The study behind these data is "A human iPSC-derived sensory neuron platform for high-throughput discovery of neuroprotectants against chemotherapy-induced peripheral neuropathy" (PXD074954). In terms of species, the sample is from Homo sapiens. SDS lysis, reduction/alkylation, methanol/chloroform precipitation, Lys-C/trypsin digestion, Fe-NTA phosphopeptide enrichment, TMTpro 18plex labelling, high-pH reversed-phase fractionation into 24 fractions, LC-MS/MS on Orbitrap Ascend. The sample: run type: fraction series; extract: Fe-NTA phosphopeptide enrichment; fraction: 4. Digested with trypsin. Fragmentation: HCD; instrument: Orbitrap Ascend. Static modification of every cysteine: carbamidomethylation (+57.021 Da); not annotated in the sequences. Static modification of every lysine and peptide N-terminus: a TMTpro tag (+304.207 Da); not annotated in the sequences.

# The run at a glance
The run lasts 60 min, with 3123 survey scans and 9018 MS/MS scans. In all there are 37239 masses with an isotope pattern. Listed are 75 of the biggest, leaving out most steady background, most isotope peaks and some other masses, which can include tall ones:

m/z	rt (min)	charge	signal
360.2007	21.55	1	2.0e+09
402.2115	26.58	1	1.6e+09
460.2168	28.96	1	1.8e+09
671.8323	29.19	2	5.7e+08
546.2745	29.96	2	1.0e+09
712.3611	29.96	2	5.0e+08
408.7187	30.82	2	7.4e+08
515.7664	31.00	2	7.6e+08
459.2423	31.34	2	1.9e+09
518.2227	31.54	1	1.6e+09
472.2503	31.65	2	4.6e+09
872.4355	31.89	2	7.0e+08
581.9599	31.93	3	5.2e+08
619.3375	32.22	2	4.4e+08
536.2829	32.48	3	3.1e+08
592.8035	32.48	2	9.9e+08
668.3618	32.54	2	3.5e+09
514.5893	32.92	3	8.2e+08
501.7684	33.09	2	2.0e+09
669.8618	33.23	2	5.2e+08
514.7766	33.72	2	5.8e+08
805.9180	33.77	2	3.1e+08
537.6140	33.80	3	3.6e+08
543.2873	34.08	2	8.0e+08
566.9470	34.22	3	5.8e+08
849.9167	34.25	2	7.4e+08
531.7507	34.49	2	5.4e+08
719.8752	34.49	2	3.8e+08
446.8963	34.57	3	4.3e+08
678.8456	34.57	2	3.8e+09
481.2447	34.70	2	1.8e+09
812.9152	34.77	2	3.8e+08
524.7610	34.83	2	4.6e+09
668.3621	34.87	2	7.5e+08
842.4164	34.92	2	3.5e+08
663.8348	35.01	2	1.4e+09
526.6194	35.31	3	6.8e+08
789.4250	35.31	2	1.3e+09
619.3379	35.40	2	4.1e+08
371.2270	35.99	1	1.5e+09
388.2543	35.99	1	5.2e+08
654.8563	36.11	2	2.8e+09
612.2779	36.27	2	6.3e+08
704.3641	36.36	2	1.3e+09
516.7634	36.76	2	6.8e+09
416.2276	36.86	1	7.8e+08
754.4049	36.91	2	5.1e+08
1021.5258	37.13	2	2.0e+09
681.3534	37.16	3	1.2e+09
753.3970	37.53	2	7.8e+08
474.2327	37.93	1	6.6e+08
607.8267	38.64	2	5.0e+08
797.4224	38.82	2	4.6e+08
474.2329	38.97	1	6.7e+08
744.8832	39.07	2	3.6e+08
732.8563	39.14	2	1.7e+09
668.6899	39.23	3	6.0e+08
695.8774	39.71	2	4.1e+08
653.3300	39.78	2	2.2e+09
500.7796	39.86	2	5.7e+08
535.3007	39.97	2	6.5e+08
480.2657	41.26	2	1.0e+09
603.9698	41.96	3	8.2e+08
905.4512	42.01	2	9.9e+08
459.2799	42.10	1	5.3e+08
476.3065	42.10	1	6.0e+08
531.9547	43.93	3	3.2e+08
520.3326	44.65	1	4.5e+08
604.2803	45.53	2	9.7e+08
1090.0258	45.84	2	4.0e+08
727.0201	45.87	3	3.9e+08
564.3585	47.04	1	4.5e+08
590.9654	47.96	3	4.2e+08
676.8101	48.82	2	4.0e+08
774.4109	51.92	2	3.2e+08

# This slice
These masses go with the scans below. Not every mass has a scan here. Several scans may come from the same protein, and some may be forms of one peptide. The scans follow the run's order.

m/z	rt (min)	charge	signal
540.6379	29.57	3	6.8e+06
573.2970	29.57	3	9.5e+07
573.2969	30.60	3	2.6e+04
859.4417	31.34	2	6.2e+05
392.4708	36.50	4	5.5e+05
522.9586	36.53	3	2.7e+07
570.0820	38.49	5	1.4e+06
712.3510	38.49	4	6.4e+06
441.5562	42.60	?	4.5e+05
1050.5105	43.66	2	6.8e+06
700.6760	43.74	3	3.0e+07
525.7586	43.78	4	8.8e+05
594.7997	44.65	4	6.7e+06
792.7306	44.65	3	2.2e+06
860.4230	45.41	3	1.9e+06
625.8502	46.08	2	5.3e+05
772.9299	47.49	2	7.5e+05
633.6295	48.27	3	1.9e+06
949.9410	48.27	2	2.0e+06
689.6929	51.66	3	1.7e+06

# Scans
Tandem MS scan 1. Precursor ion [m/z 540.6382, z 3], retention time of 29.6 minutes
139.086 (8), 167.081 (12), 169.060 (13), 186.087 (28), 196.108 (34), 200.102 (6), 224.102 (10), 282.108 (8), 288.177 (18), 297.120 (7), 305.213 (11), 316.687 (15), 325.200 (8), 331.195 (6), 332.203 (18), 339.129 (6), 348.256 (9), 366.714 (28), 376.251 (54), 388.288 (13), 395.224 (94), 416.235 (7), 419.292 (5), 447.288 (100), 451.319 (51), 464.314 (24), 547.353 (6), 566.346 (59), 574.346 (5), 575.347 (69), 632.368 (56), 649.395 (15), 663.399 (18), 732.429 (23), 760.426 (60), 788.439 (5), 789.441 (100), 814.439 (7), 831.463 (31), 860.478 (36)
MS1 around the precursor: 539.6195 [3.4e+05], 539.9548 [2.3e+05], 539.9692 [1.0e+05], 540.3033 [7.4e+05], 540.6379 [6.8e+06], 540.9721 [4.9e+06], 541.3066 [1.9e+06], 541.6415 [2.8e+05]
Fragment assignments: y5 = 789.441, b2 = 447.288, y5++ = 395.224, b3 = 575.347, b5 = 760.426, y2 = 566.346, b4 = 632.368, b1 = 376.251, y1 = 451.319, y6 = 860.478, b6 = 831.463, y4++ = 366.714, int QG = 186.087, a5 = 732.429, y3++ = 332.203, y3 = 663.399, int S(-h2o)P = 167.081, cleaved tag = 305.213, int GS(-h2o)P = 224.102, a1 = 348.256, int S(-h2o)PD = 282.108, int S(-h2o)P-CO = 139.086, b6-NH3 = 814.439, a3 = 547.353, int GS(-h2o)PD = 339.129, int AQ = 200.102, a2 = 419.292
Match: AAQGQAGS(-h2o)PDK
Certainty: 90%
Could also be: none

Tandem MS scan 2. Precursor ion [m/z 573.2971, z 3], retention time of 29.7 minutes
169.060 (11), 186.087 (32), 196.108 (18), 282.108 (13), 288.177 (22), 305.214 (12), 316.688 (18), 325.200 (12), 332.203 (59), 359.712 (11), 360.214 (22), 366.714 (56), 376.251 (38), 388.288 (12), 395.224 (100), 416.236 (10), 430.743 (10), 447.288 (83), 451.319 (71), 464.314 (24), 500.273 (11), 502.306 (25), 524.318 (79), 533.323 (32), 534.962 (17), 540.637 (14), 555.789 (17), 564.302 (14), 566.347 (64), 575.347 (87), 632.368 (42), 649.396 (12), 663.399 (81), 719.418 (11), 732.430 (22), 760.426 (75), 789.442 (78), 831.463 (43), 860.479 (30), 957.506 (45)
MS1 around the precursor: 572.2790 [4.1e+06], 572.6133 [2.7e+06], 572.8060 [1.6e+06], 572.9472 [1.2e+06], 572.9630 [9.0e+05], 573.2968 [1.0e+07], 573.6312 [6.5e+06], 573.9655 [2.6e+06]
Against scan 1, this peptide measures about 97.98 Da heavier. Shared peaks include scan 1's b3, b4, b5, b6, y1, y2, y3 and y3++.
Fragment assignments: y5-H3PO4++ = 395.224, b3 = 575.347, b2 = 447.288, y3 = 663.399, y5-H3PO4 = 789.442, b5 = 760.426, y1 = 451.319, y2 = 566.347, y3++ = 332.203, y4-H3PO4++ = 366.714, b8-H3PO4 = 957.506, b6 = 831.463, b4 = 632.368, b1 = 376.251, int QG = 186.087, y6-H3PO4 = 860.479, a5 = 732.430, prec-H3PO4+++ = 540.637, cleaved tag = 305.214, y6-H3PO4++ = 430.743
Match: AAQGQAGS(ph)PDK
Certainty: 99%
Could also be: none

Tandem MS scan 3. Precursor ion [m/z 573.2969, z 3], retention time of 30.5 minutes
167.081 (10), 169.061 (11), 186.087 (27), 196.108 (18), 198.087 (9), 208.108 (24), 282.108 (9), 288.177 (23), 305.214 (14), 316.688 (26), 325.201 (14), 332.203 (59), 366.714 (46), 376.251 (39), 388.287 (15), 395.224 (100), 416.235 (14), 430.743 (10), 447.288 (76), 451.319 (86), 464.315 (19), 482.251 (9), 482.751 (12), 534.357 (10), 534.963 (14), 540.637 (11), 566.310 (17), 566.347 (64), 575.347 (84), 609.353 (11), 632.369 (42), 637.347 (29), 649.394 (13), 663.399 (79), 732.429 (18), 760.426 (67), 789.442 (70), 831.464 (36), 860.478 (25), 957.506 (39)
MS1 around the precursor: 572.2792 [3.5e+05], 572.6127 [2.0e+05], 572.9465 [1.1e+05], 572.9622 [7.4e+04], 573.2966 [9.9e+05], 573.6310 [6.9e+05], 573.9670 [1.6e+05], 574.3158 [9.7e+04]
Same precursor as scan 2. Recurring here: that scan's b3, b4, b5, b6, y1, y2, y3 and y3++.
Fragment assignments: y5-H3PO4++ = 395.224, y1 = 451.319, b3 = 575.347, y3 = 663.399, b2 = 447.288, y5-H3PO4 = 789.442, b5 = 760.426, y2 = 566.347, y3++ = 332.203, y4-H3PO4++ = 366.714, b4 = 632.369, b8-H3PO4 = 957.506, b1 = 376.251, b6 = 831.464, int QG = 186.087, y6-H3PO4 = 860.478, a5 = 732.429, cleaved tag = 305.214, prec-H3PO4+++ = 540.637, y6-H3PO4++ = 430.743
Match: AAQGQAGS(ph)PDK
Certainty: 99%
Could also be: none

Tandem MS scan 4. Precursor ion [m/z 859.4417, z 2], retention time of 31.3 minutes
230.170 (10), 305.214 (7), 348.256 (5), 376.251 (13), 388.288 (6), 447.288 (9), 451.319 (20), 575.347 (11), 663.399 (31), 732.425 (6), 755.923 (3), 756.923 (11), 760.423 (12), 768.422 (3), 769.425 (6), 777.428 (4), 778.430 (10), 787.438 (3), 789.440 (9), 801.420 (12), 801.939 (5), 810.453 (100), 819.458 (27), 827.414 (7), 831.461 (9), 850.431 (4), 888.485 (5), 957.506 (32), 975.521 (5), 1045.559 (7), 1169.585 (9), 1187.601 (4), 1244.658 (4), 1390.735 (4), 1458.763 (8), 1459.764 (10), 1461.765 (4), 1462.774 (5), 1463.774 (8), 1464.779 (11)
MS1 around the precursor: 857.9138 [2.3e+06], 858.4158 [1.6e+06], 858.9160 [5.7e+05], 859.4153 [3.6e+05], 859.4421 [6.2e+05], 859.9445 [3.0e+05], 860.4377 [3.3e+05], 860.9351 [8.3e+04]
Same neutral mass as scan 3, in a different charge state. Shared peaks include that scan's b1, b2, b3, b5, b6, y1 and y3.
Fragment assignments: prec-H3PO4++ = 810.453, b8-H3PO4 = 957.506, y3 = 663.399, y1 = 451.319, b1 = 376.251, b5 = 760.423, b3 = 575.347, y5-H3PO4 = 789.440, b10-H3PO4 = 1169.585, b2 = 447.288, b6 = 831.461, cleaved tag = 305.214, y8-H3PO4 = 1045.559, y4-H3PO4 = 732.425, b7 = 888.485, a1 = 348.256, prec-H2O++ = 850.431, y10-H3PO4 = 1244.658
Match: AAQGQAGS(ph)PDK
Certainty: 99%
Could also be: none

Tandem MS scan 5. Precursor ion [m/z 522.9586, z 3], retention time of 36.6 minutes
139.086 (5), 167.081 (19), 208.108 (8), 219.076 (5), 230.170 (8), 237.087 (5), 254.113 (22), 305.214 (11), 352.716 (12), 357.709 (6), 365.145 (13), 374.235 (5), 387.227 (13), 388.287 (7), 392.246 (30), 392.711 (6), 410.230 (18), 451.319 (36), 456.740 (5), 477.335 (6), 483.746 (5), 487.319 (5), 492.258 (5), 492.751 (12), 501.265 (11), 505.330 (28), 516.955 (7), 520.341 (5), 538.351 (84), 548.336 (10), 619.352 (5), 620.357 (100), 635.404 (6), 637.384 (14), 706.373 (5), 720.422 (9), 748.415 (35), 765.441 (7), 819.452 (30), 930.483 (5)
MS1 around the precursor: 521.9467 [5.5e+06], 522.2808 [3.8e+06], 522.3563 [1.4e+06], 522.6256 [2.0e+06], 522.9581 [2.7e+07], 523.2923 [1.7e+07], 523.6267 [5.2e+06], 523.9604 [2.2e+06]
Fragment assignments: b3 = 620.357, y2 = 538.351, y1 = 451.319, b4 = 748.415, y5 = 819.452, b1 = 392.246, b2 = 505.330, int S(-h2o)PS = 254.113, int S(-h2o)P = 167.081, y5++ = 410.230, y4++ = 352.716, cleaved tag = 305.214, a4 = 720.422, prec-H2O+++ = 516.955, y3 = 635.404, a2 = 477.335, y2-H2O = 520.341, y6-NH3 = 930.483, b2-H2O = 487.319, int S(-h2o)P-CO = 139.086
Match: SLDQDS(-h2o)PSK
Certainty: 90%
Could also be: none

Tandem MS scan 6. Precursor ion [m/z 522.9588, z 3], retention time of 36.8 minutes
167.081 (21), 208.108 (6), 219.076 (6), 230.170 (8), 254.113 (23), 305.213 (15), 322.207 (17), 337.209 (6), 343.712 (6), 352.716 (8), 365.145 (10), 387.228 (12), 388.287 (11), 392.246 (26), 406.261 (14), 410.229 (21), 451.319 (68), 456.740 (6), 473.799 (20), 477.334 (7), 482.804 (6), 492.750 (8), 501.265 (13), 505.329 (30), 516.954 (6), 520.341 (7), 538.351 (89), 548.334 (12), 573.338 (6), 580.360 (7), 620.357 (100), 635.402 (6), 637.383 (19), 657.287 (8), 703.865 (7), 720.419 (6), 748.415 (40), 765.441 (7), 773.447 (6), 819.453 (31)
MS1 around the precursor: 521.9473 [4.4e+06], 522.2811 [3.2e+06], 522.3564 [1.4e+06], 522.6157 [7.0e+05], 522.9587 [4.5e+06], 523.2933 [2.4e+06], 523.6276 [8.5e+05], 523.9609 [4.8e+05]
Same precursor as scan 5 and at about the same time. Shared peaks include that scan's b3, b4, y1, y2, y3, y4++, y5 and y5++.
Fragment assignments: b3 = 620.357, y2 = 538.351, y1 = 451.319, b4 = 748.415, y5 = 819.453, b2 = 505.329, b1 = 392.246, int S(-h2o)PS = 254.113, y5++ = 410.229, int S(-h2o)P = 167.081, cleaved tag = 305.213, y4++ = 352.716, y2-H2O = 520.341, a2 = 477.334, a4 = 720.419, y4-H2O++ = 343.712, y3 = 635.402, prec-H2O+++ = 516.954
Match: SLDQDS(-h2o)PSK
Certainty: 90%
Could also be: none

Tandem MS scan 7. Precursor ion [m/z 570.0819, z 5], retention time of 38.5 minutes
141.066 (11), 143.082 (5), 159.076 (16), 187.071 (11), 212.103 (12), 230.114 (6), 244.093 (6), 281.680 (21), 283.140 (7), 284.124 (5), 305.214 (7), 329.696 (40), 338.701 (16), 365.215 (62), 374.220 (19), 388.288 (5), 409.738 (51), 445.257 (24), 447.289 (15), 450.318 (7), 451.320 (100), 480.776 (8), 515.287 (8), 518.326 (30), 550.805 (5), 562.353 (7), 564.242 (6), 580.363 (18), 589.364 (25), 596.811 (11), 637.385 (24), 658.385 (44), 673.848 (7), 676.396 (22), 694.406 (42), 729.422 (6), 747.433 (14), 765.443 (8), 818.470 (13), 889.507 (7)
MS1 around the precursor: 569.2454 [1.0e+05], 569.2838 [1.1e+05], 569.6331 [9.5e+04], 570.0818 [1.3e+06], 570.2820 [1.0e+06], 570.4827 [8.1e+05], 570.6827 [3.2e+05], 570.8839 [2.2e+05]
Fragment assignments: y1 = 451.320, b5-H2O = 658.385, y4 = 694.406, b3 = 518.326, b4 = 589.364, y3 = 637.385, b5 = 676.396, y2-H2O++ = 281.680, y5-H2O++ = 374.220, y2 = 580.363, y4-H2O++ = 338.701, int AS = 159.076, b2 = 447.289, b6 = 747.433, b7 = 818.470, int GPG = 212.103, int GE = 187.071, y10++ = 596.811, int AS-H2O = 141.066, y5 = 765.443, y12++ = 673.848, cleaved tag = 305.214, y2-H2O = 562.353, b8 = 889.507, int AAS = 230.114, int GEG = 244.093, b6-H2O = 729.422, int PGE = 284.124, int AA = 143.082
Match: AAAASAAAAS(ph)AASGSPGPGEGSAGGEK
Certainty: 95%
Could also be: none

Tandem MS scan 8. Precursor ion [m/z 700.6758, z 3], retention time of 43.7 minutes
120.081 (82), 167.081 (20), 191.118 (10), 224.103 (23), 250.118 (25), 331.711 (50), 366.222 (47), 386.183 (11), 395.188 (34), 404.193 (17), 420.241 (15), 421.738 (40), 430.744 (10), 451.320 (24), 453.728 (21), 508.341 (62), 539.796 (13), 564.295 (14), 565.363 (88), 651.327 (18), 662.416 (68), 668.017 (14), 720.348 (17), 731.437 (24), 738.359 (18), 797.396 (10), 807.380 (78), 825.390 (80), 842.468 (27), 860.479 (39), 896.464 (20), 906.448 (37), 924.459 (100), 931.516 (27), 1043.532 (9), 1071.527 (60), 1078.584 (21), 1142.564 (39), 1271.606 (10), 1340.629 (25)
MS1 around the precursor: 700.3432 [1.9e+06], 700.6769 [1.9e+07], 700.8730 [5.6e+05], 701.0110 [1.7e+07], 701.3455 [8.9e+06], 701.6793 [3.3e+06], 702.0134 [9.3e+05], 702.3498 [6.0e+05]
Fragment assignments: b7 = 924.459, y3 = 565.363, imm F = 120.081, b6 = 825.390, b6-H2O = 807.380, y4 = 662.416, y2 = 508.341, b8 = 1071.527, y4++ = 331.711, y5-H3PO4++ = 366.222, b9 = 1142.564, y6-H3PO4 = 860.479, b7-H2O = 906.448, y7-H3PO4 = 931.516, b11-H3PO4 = 1340.629, y5-H3PO4 = 731.437, y1 = 451.320, y8-H3PO4 = 1078.584, a7 = 896.464, b5 = 738.359, b4 = 651.327, b5-H2O = 720.348, b1 = 420.241, b3 = 564.295, prec-H3PO4+++ = 668.017, y8-H3PO4++ = 539.796, a6 = 797.396, y6-H3PO4++ = 430.744, b10 = 1271.606, a8 = 1043.532
Match: DSGSSSVFAES(ph)PGGK
Certainty: 99%
Could also be: none

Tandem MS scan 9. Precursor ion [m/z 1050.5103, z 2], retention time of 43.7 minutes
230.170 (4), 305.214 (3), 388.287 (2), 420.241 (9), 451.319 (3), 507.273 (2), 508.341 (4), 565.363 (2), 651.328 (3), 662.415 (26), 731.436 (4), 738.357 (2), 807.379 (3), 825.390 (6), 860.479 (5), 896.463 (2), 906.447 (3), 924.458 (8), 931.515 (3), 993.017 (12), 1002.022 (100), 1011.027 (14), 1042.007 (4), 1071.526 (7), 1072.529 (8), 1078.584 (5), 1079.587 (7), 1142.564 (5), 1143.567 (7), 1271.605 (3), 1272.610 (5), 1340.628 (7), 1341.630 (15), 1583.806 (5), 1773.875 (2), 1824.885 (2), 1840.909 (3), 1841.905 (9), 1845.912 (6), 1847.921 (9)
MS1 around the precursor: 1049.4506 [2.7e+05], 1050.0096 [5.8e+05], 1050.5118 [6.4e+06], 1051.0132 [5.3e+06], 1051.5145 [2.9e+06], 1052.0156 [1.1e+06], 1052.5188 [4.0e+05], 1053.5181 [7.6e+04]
Same neutral mass as scan 8, at another charge and at about the same time. Recurring here: scan 8's b7, b8, b9, b10, y1, y2, y3 and y4.
Fragment assignments: y4 = 662.415, b1 = 420.241, b8 M+1 = 1072.529, b7 = 924.458, b11-H3PO4 = 1340.628, b8 = 1071.526, b9 M+1 = 1143.567, y8-H3PO4 M+1 = 1079.587, b6 = 825.390, y8-H3PO4 = 1078.584, b9 = 1142.564, y6-H3PO4 = 860.479, y2 = 508.341, y5-H3PO4 = 731.436, y1 = 451.319, y7-H3PO4 = 931.515, b7-H2O = 906.447, b6-H2O = 807.379, b10 = 1271.605, cleaved tag = 305.214, b4 = 651.328, b5 = 738.357, y3 = 565.363, b2 = 507.273, a7 = 896.463
Match: DSGSSSVFAES(ph)PGGK
Certainty: 99%
Could also be: none

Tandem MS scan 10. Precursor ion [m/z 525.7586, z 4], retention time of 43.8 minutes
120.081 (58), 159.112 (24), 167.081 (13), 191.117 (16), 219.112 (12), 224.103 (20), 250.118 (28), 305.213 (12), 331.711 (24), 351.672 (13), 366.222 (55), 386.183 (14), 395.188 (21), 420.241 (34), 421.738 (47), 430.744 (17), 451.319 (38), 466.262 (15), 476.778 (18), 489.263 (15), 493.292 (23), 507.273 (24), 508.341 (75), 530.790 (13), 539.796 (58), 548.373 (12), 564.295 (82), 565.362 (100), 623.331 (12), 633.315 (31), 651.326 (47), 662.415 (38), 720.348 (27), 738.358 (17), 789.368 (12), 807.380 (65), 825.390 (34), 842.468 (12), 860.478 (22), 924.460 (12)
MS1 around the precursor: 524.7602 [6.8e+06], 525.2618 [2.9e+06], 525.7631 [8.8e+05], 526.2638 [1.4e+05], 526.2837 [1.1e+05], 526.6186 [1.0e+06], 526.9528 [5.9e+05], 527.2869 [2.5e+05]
Same neutral mass as scan 8, in a different charge state and at about the same time. Shared peaks include that scan's b5, b6, b7, y1, y2, y3, y4 and y4++.
Fragment assignments: y3 = 565.362, b3 = 564.295, y2 = 508.341, b6-H2O = 807.380, y8-H3PO4++ = 539.796, imm F = 120.081, y5-H3PO4++ = 366.222, b4 = 651.326, y4 = 662.415, y1 = 451.319, b1 = 420.241, b6 = 825.390, b4-H2O = 633.315, b5-H2O = 720.348, y4++ = 331.711, b2 = 507.273, y6-H3PO4 = 860.478, y6-H3PO4++ = 430.744, b5 = 738.358, int FA-CO = 191.117, y7-H3PO4++ = 466.262, b2-H2O = 489.263, cleaved tag = 305.213, b7 = 924.460, int FA = 219.112, a4 = 623.331
Match: DSGSSSVFAES(ph)PGGK
Certainty: 99%
Could also be: none

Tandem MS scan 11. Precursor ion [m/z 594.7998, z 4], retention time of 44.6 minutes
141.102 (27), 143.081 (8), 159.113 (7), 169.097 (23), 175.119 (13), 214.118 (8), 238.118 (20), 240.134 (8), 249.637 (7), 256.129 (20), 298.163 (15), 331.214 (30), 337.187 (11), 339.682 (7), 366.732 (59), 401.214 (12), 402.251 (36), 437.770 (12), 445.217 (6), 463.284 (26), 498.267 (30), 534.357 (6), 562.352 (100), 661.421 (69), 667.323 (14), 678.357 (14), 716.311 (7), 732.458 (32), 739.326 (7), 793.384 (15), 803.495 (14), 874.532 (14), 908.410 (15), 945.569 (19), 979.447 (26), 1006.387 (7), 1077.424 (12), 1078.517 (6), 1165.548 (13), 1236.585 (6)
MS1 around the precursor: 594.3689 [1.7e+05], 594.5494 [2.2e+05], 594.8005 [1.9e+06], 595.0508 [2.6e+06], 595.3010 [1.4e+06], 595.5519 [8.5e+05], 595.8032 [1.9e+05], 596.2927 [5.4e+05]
Fragment assignments: b3 = 562.352, b4 = 661.421, b5 = 732.458, y4 = 498.267, int AP-CO = 141.102, y9-H3PO4 = 979.447, b2 = 463.284, int AP = 169.097, int PAS-H2O = 238.118, int PAS = 256.129, b8 = 945.569, y7-H3PO4 = 793.384, y8-H3PO4 = 908.410, y5++ = 298.163, y13-H3PO4++ = 667.323, b6 = 803.495, y6-H3PO4 = 678.357, b7 = 874.532, y1 = 175.119, y11-H3PO4 = 1165.548, y9 = 1077.424, y3 = 401.214, int AAA = 214.118, int AA = 143.081, int AAP = 240.134, y8 = 1006.387, y13++ = 716.311, y4++ = 249.637, y6-H3PO4++ = 339.682, y10-H3PO4 = 1078.517, a3 = 534.357, y12-H3PO4 = 1236.585
Match: SAVVAAAAPASVADDT(ph)PPPER
Certainty: 99%
Could also be: none

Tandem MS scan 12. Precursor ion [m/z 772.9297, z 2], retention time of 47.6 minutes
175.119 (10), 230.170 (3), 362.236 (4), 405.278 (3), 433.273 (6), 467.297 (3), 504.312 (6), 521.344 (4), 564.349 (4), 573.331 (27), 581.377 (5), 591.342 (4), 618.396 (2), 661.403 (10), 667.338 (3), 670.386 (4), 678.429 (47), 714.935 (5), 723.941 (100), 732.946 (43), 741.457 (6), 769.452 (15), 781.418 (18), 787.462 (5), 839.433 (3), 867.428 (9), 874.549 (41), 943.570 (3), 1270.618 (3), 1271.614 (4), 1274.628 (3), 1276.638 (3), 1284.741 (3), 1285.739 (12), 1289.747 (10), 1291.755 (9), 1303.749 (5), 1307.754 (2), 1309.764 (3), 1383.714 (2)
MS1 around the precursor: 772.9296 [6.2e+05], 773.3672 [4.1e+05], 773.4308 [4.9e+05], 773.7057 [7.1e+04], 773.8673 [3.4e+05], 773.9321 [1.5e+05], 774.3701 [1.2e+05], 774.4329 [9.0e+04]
Fragment assignments: prec-H3PO4++ = 723.941, y6 = 678.429, y8 = 874.549, b4-H3PO4 = 573.331, b6-H3PO4 = 769.452, y1 = 175.119, y6-NH3 = 661.403, b6 = 867.428, b3 = 504.312, b2 = 433.273, y5 = 581.377, b1 = 362.236, b5-H3PO4 = 670.386, y5-NH3 = 564.349, y9-H3PO4 = 943.570, a6 = 839.433, a2 = 405.278, y4-NH3 = 467.297
Match: GAAS(ph)PVPPPLVR
Certainty: 99%
Could also be: none

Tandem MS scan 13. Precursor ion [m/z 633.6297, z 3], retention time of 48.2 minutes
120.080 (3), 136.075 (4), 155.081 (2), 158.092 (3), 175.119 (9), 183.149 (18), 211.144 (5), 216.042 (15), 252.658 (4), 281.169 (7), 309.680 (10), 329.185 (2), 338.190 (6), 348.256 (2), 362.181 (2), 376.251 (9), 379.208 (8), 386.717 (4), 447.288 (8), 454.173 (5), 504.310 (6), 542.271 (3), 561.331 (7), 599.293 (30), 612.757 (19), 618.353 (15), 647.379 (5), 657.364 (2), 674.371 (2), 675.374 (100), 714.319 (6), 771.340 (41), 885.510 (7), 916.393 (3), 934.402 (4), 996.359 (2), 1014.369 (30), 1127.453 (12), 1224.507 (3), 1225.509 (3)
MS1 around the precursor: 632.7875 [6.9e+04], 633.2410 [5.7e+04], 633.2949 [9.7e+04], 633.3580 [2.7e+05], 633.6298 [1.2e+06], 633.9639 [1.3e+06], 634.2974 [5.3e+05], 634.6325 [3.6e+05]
Fragment assignments: b6 = 675.374, y7 = 771.340, y5 = 599.293, y8 = 1014.369, y10++ = 612.757, int PL-CO = 183.149, imm Y(ph) = 216.042, b5 = 618.353, y9 = 1127.453, y1 = 175.119, b1 = 376.251, y3 = 379.208, b2 = 447.288, b4 = 561.331, b8 = 885.510, b3 = 504.310, y6 = 714.319, a6 = 647.379, int PLY(ph) = 454.173, int PL = 211.144, imm Y = 136.075, y4 = 542.271, imm F = 120.080, y10 M+1 = 1225.509, y10 = 1224.507, y1-NH3 = 158.092, y8-H2O = 996.359, int GP = 155.081, y3-NH3 = 362.181, a1 = 348.256, b6-H2O = 657.364
Match: AAGGGGPLY(ph)GDGYGFR
Certainty: 99%
Could also be: none

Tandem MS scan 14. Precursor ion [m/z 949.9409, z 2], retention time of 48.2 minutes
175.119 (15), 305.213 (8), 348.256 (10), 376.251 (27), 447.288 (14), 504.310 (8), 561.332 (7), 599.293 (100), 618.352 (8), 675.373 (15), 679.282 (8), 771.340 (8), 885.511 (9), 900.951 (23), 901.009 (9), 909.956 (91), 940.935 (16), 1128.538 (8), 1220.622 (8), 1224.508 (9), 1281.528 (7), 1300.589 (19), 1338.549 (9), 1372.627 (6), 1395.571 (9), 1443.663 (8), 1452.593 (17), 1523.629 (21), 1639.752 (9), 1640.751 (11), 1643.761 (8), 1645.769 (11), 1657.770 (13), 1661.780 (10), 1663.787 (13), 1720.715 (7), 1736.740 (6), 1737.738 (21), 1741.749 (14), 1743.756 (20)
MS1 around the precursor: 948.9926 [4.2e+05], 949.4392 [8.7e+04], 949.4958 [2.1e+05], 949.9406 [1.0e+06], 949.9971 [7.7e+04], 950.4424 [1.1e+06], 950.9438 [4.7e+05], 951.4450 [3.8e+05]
The same neutral mass as scan 13, in a different charge state and at about the same time. The peaks in common include scan 13's b4, b5, b6, b8, y1, y5, y7 and y10.
Fragment assignments: y5 = 599.293, b1 = 376.251, prec-H3PO4++ = 900.951, y15 = 1523.629, b11 = 1300.589, y14 = 1452.593, prec-H2O++ = 940.935, b6 = 675.373, y1 = 175.119, b2 = 447.288, a1 = 348.256, b8 = 885.511, y10 = 1224.508, y13 = 1395.571, y12 = 1338.549, y7 = 771.340, b9 = 1128.538, b5 = 618.352, cleaved tag = 305.213, b3 = 504.310, b4 = 561.332, y11 = 1281.528
Match: AAGGGGPLY(ph)GDGYGFR
Certainty: 99%
Could also be: none

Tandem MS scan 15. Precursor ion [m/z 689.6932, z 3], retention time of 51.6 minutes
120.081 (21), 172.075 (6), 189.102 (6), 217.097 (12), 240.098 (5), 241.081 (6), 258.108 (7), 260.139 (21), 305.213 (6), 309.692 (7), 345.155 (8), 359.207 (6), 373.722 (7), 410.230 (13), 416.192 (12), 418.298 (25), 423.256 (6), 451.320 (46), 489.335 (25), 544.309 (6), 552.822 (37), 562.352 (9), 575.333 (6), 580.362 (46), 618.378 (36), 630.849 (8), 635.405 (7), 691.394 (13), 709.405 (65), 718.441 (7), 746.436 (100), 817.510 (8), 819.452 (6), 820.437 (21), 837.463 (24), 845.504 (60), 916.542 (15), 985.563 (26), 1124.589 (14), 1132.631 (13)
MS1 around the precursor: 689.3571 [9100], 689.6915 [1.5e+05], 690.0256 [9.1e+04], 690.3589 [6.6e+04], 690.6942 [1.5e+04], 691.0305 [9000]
Fragment assignments: b4 = 746.436, y3 = 709.405, b5 = 845.504, y2 = 580.362, y1 = 451.320, b3 = 618.378, b7-H3PO4 = 985.563, b1 = 418.298, b2 = 489.335, y4 = 837.463, y4-NH3 = 820.437, imm F = 120.081, b6 = 916.542, y7-H3PO4 = 1124.589, y4-H2O++ = 410.230, y3-H2O = 691.394, b8-H3PO4 = 1132.631, y2-H2O = 562.352, a5 = 817.510, a4 = 718.441, int EQ = 258.108, y4-H2O = 819.452, cleaved tag = 305.213, int EQ-H2O = 240.098
Match: IAEQVAS(ph)FQEEK
Certainty: 99%
Could also be: none

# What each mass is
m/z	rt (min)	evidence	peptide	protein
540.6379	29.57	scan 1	AAQGQAGS(-h2o)PDK	SRCIN1
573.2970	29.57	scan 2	AAQGQAGS(ph)PDK	SRCIN1
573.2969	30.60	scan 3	AAQGQAGS(ph)PDK	SRCIN1
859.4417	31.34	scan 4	AAQGQAGS(ph)PDK	SRCIN1
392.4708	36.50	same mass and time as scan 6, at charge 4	SLDQDS(-h2o)PSK	BLTP1
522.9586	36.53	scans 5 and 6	SLDQDS(-h2o)PSK	BLTP1
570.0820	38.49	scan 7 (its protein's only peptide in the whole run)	AAAASAAAAS(ph)AASGSPGPGEGSAGGEK	TRIM28 (rests on one peptide)
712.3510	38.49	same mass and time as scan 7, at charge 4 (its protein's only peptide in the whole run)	AAAASAAAAS(ph)AASGSPGPGEGSAGGEK	TRIM28 (rests on one peptide)
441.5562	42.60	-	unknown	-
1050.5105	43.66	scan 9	DSGSSSVFAES(ph)PGGK	SRCIN1
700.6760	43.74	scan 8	DSGSSSVFAES(ph)PGGK	SRCIN1
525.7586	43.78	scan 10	DSGSSSVFAES(ph)PGGK	SRCIN1
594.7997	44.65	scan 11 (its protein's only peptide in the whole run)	SAVVAAAAPASVADDT(ph)PPPER	CXXC5 (rests on one peptide)
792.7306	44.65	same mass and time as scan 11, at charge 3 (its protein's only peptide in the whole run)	SAVVAAAAPASVADDT(ph)PPPER	CXXC5 (rests on one peptide)
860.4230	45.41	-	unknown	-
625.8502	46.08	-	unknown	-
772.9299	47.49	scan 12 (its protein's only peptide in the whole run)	GAAS(ph)PVPPPLVR	DUSP28 (rests on one peptide)
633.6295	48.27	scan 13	AAGGGGPLY(ph)GDGYGFR	SRCIN1
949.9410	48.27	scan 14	AAGGGGPLY(ph)GDGYGFR	SRCIN1
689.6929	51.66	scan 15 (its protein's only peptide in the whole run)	IAEQVAS(ph)FQEEK	CTNNA1 (rests on one peptide)

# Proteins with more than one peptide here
- Scans 1, 2, 3, 4, 8, 9, 10, 13 and 14: 3 peptides of SRC kinase signaling inhibitor 1 (SRCIN1, Q9C0H9). These scans cover residues 454-469, 512-526 and 1111-1121 of its 1183 residues.